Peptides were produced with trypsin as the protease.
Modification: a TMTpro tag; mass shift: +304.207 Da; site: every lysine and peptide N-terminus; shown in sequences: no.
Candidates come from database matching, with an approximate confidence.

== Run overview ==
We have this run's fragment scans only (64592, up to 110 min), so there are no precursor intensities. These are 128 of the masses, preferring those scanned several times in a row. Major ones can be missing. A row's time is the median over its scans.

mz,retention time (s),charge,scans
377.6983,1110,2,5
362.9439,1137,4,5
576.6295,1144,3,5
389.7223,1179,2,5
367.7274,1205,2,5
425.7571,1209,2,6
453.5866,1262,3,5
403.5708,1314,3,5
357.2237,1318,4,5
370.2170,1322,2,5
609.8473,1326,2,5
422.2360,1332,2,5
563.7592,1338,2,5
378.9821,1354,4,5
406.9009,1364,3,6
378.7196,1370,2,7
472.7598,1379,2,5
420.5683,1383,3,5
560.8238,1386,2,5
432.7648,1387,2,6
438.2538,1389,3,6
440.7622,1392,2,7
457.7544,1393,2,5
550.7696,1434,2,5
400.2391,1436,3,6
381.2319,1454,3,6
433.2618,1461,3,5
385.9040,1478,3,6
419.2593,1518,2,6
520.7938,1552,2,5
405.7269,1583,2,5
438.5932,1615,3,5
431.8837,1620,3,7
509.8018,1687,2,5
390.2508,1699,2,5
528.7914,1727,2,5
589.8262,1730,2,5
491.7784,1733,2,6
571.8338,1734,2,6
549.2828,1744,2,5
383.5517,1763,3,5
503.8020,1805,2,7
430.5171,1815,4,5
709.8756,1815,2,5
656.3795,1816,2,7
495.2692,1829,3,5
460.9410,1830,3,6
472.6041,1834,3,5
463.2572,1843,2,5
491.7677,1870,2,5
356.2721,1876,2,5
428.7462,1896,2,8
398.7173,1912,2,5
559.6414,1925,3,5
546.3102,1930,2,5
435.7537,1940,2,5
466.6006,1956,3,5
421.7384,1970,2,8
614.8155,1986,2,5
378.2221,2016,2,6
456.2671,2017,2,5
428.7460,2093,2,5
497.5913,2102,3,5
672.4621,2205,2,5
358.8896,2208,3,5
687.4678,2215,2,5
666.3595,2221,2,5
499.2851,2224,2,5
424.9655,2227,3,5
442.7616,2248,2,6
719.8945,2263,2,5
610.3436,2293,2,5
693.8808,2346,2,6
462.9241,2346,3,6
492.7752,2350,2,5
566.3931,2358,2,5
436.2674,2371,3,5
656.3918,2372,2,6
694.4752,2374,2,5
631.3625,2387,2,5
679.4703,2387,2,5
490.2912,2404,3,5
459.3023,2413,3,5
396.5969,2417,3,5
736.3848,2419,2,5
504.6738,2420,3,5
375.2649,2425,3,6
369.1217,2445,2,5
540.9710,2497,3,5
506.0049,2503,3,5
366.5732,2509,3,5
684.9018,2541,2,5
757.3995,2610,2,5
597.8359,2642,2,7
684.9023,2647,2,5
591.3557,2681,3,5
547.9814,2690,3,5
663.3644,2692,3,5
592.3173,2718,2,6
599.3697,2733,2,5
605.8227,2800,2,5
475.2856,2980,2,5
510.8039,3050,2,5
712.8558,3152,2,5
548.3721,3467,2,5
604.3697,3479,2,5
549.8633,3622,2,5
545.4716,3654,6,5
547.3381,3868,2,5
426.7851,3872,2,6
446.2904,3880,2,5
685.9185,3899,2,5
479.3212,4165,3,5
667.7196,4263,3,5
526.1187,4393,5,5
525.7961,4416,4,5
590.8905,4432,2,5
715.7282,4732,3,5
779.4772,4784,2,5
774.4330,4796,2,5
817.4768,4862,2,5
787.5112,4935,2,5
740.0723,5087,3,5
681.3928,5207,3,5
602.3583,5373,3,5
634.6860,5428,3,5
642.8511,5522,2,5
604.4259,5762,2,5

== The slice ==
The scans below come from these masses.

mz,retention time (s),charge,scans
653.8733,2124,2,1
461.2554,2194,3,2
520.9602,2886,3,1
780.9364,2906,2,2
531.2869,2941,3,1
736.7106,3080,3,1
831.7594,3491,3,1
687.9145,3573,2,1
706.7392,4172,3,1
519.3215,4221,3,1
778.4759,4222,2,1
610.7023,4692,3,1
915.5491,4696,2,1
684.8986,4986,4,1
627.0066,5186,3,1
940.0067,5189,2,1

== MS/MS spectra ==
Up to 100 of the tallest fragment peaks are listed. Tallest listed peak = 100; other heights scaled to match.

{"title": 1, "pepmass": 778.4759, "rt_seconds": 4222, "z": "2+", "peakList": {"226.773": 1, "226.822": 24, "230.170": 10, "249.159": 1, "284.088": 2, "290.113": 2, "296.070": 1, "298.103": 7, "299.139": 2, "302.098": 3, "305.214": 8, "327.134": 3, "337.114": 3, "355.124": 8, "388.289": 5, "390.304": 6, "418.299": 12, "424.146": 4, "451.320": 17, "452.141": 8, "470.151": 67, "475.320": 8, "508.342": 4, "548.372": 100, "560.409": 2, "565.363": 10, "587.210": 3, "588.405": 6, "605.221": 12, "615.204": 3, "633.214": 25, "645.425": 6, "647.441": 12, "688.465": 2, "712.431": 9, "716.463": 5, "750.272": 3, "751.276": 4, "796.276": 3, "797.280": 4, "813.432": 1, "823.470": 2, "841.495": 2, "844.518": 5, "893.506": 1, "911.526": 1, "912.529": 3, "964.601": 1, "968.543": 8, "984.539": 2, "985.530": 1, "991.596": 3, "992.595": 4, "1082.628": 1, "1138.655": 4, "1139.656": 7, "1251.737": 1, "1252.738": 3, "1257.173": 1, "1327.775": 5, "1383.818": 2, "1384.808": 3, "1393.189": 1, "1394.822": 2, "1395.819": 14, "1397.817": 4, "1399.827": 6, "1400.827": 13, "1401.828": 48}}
Hits:
* LGLGAQFGGK	0.99
Fragment annotation: 451.320 y1, 418.299 b1, 565.363 y3, 712.431 y4, 305.214 tag ion, 968.543 y7, 475.320 b2, 390.304 a1, 645.425 b4, 588.405 b3, 716.463 b5, 844.518 b6, 508.342 y2, 1138.655 y9, 991.596 b7, 560.409 a3, 823.470 y5-NH3, 688.465 a5, 911.526 y6

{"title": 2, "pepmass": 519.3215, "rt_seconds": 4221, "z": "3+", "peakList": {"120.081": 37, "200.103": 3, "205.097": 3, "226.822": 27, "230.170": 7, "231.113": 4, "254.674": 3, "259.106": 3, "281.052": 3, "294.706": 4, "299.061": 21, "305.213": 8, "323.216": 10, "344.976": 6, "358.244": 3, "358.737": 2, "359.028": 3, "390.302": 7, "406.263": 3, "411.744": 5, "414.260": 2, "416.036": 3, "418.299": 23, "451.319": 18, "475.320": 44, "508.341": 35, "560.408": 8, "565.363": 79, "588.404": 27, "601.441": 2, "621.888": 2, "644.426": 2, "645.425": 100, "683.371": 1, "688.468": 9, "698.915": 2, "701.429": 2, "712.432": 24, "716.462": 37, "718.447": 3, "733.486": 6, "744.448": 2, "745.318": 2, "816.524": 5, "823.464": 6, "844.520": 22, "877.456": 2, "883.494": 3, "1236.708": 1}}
Same neutral mass as scan 1, in a different charge state and at about the same time. The peaks in common include scan 1's b3, b4, b5, b6, y1, y2, y3 and y4.
Hits:
* LGLGAQFGGK	0.99
Fragment annotation: 645.425 b4, 565.363 y3, 475.320 b2, 716.462 b5, 120.081 imm(F), 508.341 y2, 588.404 b3, 712.432 y4, 418.299 b1, 844.520 b6, 451.319 y1, 688.468 a5, 560.408 a3, 305.213 tag ion, 390.302 a1, 823.464 y5-NH3, 816.524 a6, 205.097 internal FG, 254.674 y2^2, 200.103 internal AQ

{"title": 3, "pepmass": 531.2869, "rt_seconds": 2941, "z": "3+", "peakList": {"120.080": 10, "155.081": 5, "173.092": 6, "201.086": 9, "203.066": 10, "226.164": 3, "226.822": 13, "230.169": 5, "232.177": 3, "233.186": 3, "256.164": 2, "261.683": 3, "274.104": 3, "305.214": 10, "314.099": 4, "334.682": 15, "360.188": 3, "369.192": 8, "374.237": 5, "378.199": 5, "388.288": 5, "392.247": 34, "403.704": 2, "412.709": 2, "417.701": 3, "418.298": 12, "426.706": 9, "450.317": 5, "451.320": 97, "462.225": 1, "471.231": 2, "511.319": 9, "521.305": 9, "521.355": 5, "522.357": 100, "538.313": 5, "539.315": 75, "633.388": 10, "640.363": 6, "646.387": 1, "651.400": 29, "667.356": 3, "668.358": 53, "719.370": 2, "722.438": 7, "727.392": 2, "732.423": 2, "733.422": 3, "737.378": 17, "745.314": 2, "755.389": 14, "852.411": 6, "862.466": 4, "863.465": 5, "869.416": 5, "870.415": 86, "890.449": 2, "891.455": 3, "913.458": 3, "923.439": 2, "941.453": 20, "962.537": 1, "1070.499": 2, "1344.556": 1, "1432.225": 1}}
Hits:
* SFESDAEAK	0.99
Fragment annotation: 522.357 y2, 451.320 y1, 870.415 b5, 539.315 b2, 668.358 b3, 392.247 b1, 651.400 y3, 941.453 b6, 737.378 b4-H2O, 755.389 b4, 120.080 imm(F), 203.066 internal SD, 633.388 y3-H2O, 305.214 tag ion, 201.086 internal AE, 521.305 b2-H2O, 511.319 a2, 722.438 y4, 173.092 internal AE-CO, 852.411 b5-H2O, 640.363 a3, 261.683 y2^2, 274.104 internal SDA, 226.164 y1^2, 913.458 a6, 1070.499 b7, 923.439 b6-H2O, 727.392 a4

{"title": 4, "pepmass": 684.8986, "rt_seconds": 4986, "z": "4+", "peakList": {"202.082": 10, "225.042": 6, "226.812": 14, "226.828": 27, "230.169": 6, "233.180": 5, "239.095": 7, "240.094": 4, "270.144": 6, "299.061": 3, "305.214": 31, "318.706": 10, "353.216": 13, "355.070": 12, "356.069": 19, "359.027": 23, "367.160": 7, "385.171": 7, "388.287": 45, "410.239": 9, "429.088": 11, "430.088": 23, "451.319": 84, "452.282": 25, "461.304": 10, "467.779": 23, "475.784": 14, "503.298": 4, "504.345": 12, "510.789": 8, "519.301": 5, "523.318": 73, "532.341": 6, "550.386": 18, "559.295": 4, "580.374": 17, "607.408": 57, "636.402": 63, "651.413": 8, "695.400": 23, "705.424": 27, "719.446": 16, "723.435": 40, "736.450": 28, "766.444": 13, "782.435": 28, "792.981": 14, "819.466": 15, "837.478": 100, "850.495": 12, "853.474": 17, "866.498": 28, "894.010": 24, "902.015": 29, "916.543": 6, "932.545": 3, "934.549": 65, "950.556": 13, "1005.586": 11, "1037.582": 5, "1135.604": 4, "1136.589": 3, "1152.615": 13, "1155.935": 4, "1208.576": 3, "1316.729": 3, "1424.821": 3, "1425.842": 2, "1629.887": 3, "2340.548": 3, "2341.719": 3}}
Hits:
* FALSNLSDFKAPTEGVK	0.99
Fragment annotation: 837.478 b5, 451.319 y1, 523.318 b2, 934.549 y6, 636.402 b3, 607.408 y3, 723.435 b4, 305.214 tag ion, 902.015 b11^2, 866.498 b10^2, 736.450 y4, 782.435 internal SDFK, 705.424 b4-H2O, 452.282 b1, 894.010 y11^2, 467.779 y6^2, 695.400 internal DFK, 550.386 y2, 580.374 internal FK, 719.446 y8^2, 819.466 b5-H2O, 792.981 y9^2, 766.444 internal DFKA, 1152.615 b8, 950.556 b6, 850.495 y10^2, 504.345 internal KA, 1005.586 y7, 202.082 internal SN, 651.413 internal FKA, 385.171 internal PTEG, 916.543 y6-H2O, 270.144 internal APT, 503.298 y7^2, 932.545 b6-H2O

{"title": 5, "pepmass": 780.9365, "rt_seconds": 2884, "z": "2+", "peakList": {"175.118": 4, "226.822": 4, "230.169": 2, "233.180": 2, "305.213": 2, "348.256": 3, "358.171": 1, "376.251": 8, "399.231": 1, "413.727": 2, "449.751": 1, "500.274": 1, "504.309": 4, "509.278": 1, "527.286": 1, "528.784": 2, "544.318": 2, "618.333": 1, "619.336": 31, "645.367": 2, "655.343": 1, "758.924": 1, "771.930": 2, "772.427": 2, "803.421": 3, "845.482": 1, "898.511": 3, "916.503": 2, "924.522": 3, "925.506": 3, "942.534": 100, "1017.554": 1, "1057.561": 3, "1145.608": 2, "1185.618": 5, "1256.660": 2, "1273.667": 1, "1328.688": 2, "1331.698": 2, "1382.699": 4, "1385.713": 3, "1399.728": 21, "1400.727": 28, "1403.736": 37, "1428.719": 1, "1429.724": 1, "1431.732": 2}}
Hits:
* AQDPSLTGAQIR	0.99
Fragment annotation: 942.534 y9, 619.336 b3, 376.251 b1, 1185.618 y11, 504.309 b2, 175.118 y1, 348.256 a1, 1057.561 y10, 803.421 b5, 924.522 y9-H2O, 925.506 y9-NH3, 916.503 b6, 645.367 y6, 1145.608 b9, 305.213 tag ion, 772.427 p-NH3^2, 771.930 p-H2O^2, 544.318 y5, 1017.554 b7, 1273.667 b10, 358.171 internal TGAQ, 845.482 y8, 527.286 y5-NH3, 399.231 y3-NH3

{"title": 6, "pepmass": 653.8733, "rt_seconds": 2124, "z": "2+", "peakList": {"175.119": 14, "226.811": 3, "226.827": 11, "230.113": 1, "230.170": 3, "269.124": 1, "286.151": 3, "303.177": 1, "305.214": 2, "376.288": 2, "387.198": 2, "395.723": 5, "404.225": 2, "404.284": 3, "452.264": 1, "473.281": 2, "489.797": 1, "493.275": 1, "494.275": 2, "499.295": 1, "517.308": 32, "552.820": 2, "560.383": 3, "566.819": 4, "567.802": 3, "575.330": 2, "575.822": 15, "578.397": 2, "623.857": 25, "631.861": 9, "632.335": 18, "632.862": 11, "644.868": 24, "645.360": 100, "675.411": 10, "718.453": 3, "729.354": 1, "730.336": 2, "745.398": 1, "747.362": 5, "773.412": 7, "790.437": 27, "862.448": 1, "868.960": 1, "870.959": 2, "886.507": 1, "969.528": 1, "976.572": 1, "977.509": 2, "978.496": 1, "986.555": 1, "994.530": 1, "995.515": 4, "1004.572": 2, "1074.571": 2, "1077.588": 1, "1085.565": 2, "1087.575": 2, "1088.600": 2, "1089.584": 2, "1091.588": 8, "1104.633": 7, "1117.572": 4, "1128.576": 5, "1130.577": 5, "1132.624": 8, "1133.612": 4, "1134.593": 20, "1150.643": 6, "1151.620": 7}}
Hits:
* VRDDLTQR	0.99
Fragment annotation: 645.360 p-NH3^2, 517.308 y4, 790.437 b4, 644.868 p-H2O^2, 632.335 y5, 175.119 y1, 675.411 b3, 1132.624 b7, 773.412 b4-NH3, 1104.633 a7, 747.362 y6, 395.723 b4^2, 566.819 b7^2, 404.284 b1, 286.151 y2-NH3, 560.383 b2, 730.336 y6-NH3, 1004.572 b6, 404.225 y3, 305.214 tag ion, 376.288 a1, 387.198 y3-NH3, 494.275 b6-NH3^2, 303.177 y2, 499.295 y4-H2O, 452.264 b5^2, 976.572 a6, 986.555 b6-H2O, 729.354 y6-H2O, 230.113 internal TQ

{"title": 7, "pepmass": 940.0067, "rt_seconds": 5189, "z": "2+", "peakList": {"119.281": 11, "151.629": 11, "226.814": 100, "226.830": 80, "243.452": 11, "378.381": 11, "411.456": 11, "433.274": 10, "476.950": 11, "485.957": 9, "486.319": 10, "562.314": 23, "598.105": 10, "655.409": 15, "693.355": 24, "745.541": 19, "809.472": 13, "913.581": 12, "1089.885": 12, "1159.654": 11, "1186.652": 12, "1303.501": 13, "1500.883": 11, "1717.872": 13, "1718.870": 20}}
Hits:
* QEMPWTFGFK	0.90
Fragment annotation: 693.355 b3, 562.314 b2, 655.409 y3, 1186.652 y7, 433.274 b1

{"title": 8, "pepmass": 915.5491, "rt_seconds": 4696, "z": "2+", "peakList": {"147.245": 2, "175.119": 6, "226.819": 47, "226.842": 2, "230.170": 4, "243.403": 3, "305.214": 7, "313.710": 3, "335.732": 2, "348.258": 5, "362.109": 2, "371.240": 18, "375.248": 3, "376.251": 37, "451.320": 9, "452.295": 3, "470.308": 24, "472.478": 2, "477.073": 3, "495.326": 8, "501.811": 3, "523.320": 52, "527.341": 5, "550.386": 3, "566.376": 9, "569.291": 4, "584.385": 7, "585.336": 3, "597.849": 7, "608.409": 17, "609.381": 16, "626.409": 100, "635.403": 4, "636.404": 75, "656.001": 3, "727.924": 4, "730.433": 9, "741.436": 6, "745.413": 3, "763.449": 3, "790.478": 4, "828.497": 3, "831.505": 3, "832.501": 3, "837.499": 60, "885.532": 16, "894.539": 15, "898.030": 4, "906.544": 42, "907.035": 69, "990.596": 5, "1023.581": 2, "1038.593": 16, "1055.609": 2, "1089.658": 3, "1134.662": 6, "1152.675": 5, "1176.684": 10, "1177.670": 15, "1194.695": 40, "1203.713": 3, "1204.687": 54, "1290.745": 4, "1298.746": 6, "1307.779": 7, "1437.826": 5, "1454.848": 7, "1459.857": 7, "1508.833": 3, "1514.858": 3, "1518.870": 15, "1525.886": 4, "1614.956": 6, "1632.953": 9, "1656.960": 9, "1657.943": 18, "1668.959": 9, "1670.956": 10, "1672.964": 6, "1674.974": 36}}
Hits:
* AFLPGSLVDVRPVR	0.99
Fragment annotation: 626.409 y5, 636.404 b3, 907.035 p-NH3^2, 1204.687 b9, 523.320 b2, 906.544 p-H2O^2, 1194.695 y11, 376.251 b1, 371.240 y3, 608.409 a3, 609.381 y5-NH3, 1177.670 y11-NH3, 1176.684 y11-H2O, 730.433 b11^2, 495.326 a2, 1459.857 b11, 1454.848 y13, 305.214 tag ion, 1307.779 y12, 597.849 y11^2, 741.436 y6, 175.119 y1, 348.258 a1, 990.596 b7, 527.341 y4, 1437.826 y13-NH3, 790.478 b5, 569.291 internal PGSLVD, 1290.745 y12-NH3, 727.924 y13^2, 828.497 b13^2, 452.295 internal VRPV, 1089.658 b8

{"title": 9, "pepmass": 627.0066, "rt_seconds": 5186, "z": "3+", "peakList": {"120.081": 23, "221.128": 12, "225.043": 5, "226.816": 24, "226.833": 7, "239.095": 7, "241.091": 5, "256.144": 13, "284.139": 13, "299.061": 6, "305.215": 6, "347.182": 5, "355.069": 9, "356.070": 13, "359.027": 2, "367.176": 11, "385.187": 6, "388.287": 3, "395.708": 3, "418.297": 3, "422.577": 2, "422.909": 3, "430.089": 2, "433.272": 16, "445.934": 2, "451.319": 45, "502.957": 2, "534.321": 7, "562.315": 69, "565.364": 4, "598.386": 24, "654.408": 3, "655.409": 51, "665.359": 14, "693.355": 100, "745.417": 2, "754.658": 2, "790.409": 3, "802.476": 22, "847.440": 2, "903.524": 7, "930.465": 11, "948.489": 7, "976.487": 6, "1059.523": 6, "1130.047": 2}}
Same neutral mass as scan 7, at another charge and at about the same time. The peaks in common include that scan's b1, b2, b3 and y3.
Hits:
* QEMPWTFGFK	0.99
Fragment annotation: 693.355 b3, 562.315 b2, 655.409 y3, 451.319 y1, 598.386 y2, 120.081 imm(F), 802.476 y4, 433.272 b1, 665.359 a3, 256.144 internal PW-CO, 284.139 internal PW, 367.176 internal PWT-H2O, 903.524 y5, 534.321 a2, 948.489 a5, 305.215 tag ion, 1059.523 b6-H2O, 385.187 internal PWT, 976.487 b5, 790.409 b4

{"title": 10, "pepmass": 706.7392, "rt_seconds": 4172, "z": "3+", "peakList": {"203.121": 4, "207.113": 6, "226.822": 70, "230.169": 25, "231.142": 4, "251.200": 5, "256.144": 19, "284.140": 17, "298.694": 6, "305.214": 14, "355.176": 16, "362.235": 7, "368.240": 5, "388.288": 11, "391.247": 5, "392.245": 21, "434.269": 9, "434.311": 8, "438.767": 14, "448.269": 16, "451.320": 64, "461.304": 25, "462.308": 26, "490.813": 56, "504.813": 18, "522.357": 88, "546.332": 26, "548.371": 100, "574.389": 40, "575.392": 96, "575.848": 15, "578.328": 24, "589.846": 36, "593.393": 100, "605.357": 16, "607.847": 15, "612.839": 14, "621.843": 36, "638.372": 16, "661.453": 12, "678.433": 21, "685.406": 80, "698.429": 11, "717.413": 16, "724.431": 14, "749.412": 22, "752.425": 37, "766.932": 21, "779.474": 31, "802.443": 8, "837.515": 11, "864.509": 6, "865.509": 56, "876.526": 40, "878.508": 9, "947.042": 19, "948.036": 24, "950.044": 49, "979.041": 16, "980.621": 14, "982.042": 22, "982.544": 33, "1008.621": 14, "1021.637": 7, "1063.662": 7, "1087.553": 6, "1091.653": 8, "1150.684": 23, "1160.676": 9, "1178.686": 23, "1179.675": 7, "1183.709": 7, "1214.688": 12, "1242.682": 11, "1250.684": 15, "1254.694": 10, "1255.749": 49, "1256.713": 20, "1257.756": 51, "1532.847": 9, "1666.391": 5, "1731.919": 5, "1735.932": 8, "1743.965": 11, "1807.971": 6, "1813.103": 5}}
Hits:
* RYLGTIM[Oxidation]SPWAAK	0.99
Fragment annotation: 593.393 y3, 522.357 y2, 685.406 p-CH4SO^3, 451.320 y1, 876.526 y5, 621.843 b8^2, 779.474 y4, 578.328 b7^2, 1178.686 b8-CH4SO, 504.813 b6^2, 448.269 b5^2, 355.176 internal PWA, 305.214 tag ion, 1008.621 b6, 980.621 a6, 438.767 y5^2, 612.839 b8-H2O^2, 1214.688 a8, 1242.682 b8, 1532.847 b11-CH4SO, 878.508 b5-NH3, 1091.653 b7-CH4SO

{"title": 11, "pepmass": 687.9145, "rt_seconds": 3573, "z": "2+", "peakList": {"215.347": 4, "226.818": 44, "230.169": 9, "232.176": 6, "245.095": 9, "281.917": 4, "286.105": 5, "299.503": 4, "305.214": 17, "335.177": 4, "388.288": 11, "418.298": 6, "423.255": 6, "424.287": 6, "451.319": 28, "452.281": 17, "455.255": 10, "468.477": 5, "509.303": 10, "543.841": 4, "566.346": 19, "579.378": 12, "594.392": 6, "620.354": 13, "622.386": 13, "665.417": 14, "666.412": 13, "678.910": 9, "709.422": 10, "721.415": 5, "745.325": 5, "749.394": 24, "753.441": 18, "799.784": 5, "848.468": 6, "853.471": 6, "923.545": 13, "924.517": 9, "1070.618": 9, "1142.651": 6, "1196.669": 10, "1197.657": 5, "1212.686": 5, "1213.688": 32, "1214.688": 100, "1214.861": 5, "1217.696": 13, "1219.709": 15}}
Hits:
* FGLSSGAK	0.99
Fragment annotation: 451.319 y1, 753.441 y5, 305.214 tag ion, 452.281 b1, 622.386 b3, 666.412 y4, 923.545 y7, 579.378 y3, 509.303 b2, 709.422 b4, 924.517 b7, 678.910 p-H2O^2, 424.287 a1, 594.392 a3, 853.471 b6
Probable second peptide in the scan: LSDEVTDSPM[Oxidation]VDK, 3+, precursor 687.36. Ions: 566.346 y2, 620.354 b3, 665.417 y3, 749.394 b4, 848.468 b5

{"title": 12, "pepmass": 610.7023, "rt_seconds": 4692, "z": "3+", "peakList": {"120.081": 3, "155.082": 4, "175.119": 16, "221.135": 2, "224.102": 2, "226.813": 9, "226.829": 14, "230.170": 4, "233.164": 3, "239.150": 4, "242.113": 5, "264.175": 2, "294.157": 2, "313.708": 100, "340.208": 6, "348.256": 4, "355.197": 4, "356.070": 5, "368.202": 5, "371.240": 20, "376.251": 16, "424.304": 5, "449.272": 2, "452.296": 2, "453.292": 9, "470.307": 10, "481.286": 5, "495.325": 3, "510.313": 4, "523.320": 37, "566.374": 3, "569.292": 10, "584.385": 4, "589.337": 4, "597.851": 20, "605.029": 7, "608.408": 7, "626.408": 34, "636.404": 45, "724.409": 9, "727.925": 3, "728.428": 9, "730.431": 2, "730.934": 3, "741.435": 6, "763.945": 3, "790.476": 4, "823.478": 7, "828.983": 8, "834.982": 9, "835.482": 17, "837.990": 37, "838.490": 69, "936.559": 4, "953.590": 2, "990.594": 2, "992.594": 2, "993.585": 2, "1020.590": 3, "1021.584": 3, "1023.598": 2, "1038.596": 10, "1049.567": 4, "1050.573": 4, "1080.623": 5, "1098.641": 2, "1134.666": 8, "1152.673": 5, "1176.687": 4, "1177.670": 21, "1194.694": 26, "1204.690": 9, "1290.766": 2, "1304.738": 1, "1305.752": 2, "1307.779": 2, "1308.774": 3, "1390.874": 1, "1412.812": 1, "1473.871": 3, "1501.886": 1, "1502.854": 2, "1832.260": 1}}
The same neutral mass as scan 8, at another charge and at about the same time. The peaks in common include that scan's y1, y3, y5, y6, y11, y11^2, y12 and y13^2.
Hits:
* AFLPGSLVDVRPVR	0.99
Fragment annotation: 313.708 y5^2, 636.404 b3, 523.320 b2, 626.408 y5, 1194.694 y11, 1177.670 y11-NH3, 371.240 y3, 597.851 y11^2, 175.119 y1, 376.251 b1, 569.292 internal PGSLVD, 724.409 y6-NH3, 1204.690 b9, 823.478 y7-NH3, 605.029 p-NH3^3, 608.408 a3, 741.435 y6, 1080.623 y10-NH3, 242.113 internal PGS, 348.256 a1, 1176.687 y11-H2O, 510.313 y4-NH3, 355.197 internal LPGS, 155.082 internal PG, 790.476 b5, 936.559 y8-NH3, 589.337 y11-NH3^2, 727.925 y13^2, 730.934 b11^2+i, 495.325 a2, 120.081 imm(F), 1023.598 y9-NH3, 452.296 internal VRPV, 953.590 y8, 730.431 b11^2, 264.175 y4^2, 224.102 internal PGS-H2O, 990.594 b7, 1307.779 y12

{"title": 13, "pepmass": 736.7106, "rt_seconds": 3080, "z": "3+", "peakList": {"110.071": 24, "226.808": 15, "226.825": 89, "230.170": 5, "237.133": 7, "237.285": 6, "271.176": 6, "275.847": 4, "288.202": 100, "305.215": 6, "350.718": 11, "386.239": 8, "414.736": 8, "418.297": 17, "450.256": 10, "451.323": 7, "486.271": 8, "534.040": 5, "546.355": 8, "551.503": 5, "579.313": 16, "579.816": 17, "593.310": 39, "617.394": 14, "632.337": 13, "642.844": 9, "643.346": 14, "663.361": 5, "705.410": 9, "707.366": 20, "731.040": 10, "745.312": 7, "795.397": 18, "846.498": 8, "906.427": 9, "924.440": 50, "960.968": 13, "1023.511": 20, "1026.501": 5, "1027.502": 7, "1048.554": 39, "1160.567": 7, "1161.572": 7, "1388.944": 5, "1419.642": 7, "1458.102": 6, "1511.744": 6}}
Hits:
* IQATAGSDHVEYGTADIR	0.99
Fragment annotation: 288.202 y2, 924.440 y8, 593.310 b9^2, 1048.554 b8, 110.071 imm(H), 1023.511 y9, 707.366 b11^2, 795.397 y7, 418.297 b1, 617.394 b3, 960.968 b16^2, 632.337 y6, 731.040 p-NH3^3, 642.844 b10^2, 906.427 y8-H2O, 546.355 b2, 846.498 b6, 1161.572 y10+i, 1160.567 y10, 1419.642 y13, 237.133 internal HV, 305.215 tag ion, 271.176 y2-NH3

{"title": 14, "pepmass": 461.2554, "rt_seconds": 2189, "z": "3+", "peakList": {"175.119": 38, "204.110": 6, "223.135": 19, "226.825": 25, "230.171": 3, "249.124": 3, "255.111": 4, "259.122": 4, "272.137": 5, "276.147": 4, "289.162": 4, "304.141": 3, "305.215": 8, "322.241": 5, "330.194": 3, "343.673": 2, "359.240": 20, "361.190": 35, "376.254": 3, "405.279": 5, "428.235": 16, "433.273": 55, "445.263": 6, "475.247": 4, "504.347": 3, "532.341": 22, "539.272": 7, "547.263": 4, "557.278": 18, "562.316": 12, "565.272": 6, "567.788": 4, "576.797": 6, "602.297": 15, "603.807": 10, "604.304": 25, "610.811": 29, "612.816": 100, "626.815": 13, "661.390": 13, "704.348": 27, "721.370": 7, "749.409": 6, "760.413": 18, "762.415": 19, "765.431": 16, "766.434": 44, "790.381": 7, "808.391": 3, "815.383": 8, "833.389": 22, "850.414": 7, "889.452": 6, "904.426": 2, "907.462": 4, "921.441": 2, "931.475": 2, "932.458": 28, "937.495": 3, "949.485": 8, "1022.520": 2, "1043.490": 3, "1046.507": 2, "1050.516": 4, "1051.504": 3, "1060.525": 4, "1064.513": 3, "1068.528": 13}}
Hits:
* QVEFENRR	0.98
Fragment annotation: 433.273 b1, 175.119 y1, 361.190 y5^2, 932.458 y7-NH3, 704.348 y5-NH3, 833.389 y6-NH3, 532.341 b2, 223.135 y3^2, 557.278 y4-NH3, 428.235 y3-NH3, 661.390 b3, 949.485 y7, 305.215 tag ion, 850.414 y6, 721.370 y5, 445.263 y3, 405.279 a1, 475.247 y7^2, 547.263 internal FENR, 937.495 b5, 504.347 a2, 931.475 y7-H2O

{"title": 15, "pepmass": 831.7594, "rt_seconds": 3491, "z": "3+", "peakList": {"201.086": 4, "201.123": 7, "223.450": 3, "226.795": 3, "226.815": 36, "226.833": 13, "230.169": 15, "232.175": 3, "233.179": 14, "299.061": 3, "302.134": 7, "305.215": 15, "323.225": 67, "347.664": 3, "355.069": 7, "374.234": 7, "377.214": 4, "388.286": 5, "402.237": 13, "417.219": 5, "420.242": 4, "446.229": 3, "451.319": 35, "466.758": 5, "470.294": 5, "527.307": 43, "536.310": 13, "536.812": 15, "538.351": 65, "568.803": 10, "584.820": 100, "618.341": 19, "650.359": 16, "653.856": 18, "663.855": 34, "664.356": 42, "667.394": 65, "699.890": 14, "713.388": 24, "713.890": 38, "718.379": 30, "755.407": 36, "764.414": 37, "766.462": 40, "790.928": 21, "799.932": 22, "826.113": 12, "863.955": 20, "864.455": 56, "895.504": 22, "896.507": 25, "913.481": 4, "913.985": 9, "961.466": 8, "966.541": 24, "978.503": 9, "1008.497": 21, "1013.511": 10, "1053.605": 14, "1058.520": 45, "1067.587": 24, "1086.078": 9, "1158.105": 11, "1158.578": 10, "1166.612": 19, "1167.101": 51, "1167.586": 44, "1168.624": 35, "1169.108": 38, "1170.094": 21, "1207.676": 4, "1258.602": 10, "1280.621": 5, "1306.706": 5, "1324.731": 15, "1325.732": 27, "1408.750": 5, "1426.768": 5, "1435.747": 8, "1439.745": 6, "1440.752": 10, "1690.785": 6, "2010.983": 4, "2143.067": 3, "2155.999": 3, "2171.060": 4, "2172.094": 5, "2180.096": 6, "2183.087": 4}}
Hits:
* NRIDEFGVAEPSISQQ[Deamidated]GANR	0.35
* NRIDEFGVAEPSISQ[Deamidated]QGANR	0.25
The doubt is over which residue is modified.
Fragment annotation (best match): 1058.520 y10, 718.379 b10^2, 618.341 b8^2, 653.856 b9^2, 305.215 tag ion, 402.237 b4^2, 1258.602 y12, 568.803 b7^2, 1435.747 b10, 961.466 y9, 1690.785 y16, 466.758 b5^2, 417.219 y4, 1306.706 b9

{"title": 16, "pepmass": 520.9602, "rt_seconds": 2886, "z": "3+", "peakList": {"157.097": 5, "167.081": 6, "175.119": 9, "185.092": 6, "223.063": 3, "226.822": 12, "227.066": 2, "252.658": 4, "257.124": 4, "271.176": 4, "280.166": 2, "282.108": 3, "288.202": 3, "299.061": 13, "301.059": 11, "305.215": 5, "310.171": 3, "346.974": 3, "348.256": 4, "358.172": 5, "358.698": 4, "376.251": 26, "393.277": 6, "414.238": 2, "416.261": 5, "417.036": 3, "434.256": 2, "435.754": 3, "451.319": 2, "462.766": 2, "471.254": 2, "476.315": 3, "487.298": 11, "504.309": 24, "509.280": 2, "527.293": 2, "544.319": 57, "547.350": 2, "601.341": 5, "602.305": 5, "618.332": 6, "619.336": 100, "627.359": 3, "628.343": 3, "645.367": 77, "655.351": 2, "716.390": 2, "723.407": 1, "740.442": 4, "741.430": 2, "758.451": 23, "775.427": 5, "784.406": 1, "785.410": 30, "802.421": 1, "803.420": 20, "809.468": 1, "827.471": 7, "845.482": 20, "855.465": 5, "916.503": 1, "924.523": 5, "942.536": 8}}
The same neutral mass as scan 5, at another charge and at about the same time. Shared peaks include scan 5's b3, b5, b6, y1, y5, y6, y8 and y9.
Hits:
* AQDPSLTGAQIR	0.99
Fragment annotation: 619.336 b3, 645.367 y6, 544.319 y5, 785.410 b5-H2O, 376.251 b1, 504.309 b2, 758.451 y7, 803.420 b5, 845.482 y8, 487.298 y4, 175.119 y1, 942.536 y9, 827.471 y8-H2O, 185.092 internal PS, 167.081 internal PS-H2O, 358.172 internal TGAQ, 157.097 internal PS-CO, 305.215 tag ion, 775.427 a5, 602.305 b3-NH3, 924.523 y9-H2O, 416.261 y3, 257.124 internal GAQ, 740.442 y7-H2O, 348.256 a1, 271.176 y2-NH3, 627.359 y6-H2O, 476.315 a2, 288.202 y2, 628.343 y6-NH3, 462.766 y9-H2O^2, 741.430 y7-NH3, 527.293 y5-NH3, 716.390 b4, 414.238 y8-H2O^2, 916.503 b6

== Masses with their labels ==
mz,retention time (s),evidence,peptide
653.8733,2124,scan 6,VRDDLTQR
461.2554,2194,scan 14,QVEFENRR
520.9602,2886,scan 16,AQDPSLTGAQIR
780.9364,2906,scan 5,AQDPSLTGAQIR
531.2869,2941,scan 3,SFESDAEAK
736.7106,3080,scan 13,IQATAGSDHVEYGTADIR
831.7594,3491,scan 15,NRIDEFGVAEPSISQQ[Deamidated]GANR (only a guess)
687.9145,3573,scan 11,FGLSSGAK
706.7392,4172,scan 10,RYLGTIM[Oxidation]SPWAAK
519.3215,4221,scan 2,LGLGAQFGGK
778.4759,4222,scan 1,LGLGAQFGGK
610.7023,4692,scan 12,AFLPGSLVDVRPVR
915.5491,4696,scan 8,AFLPGSLVDVRPVR
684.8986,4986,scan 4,FALSNLSDFKAPTEGVK
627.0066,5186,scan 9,QEMPWTFGFK
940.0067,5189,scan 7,QEMPWTFGFK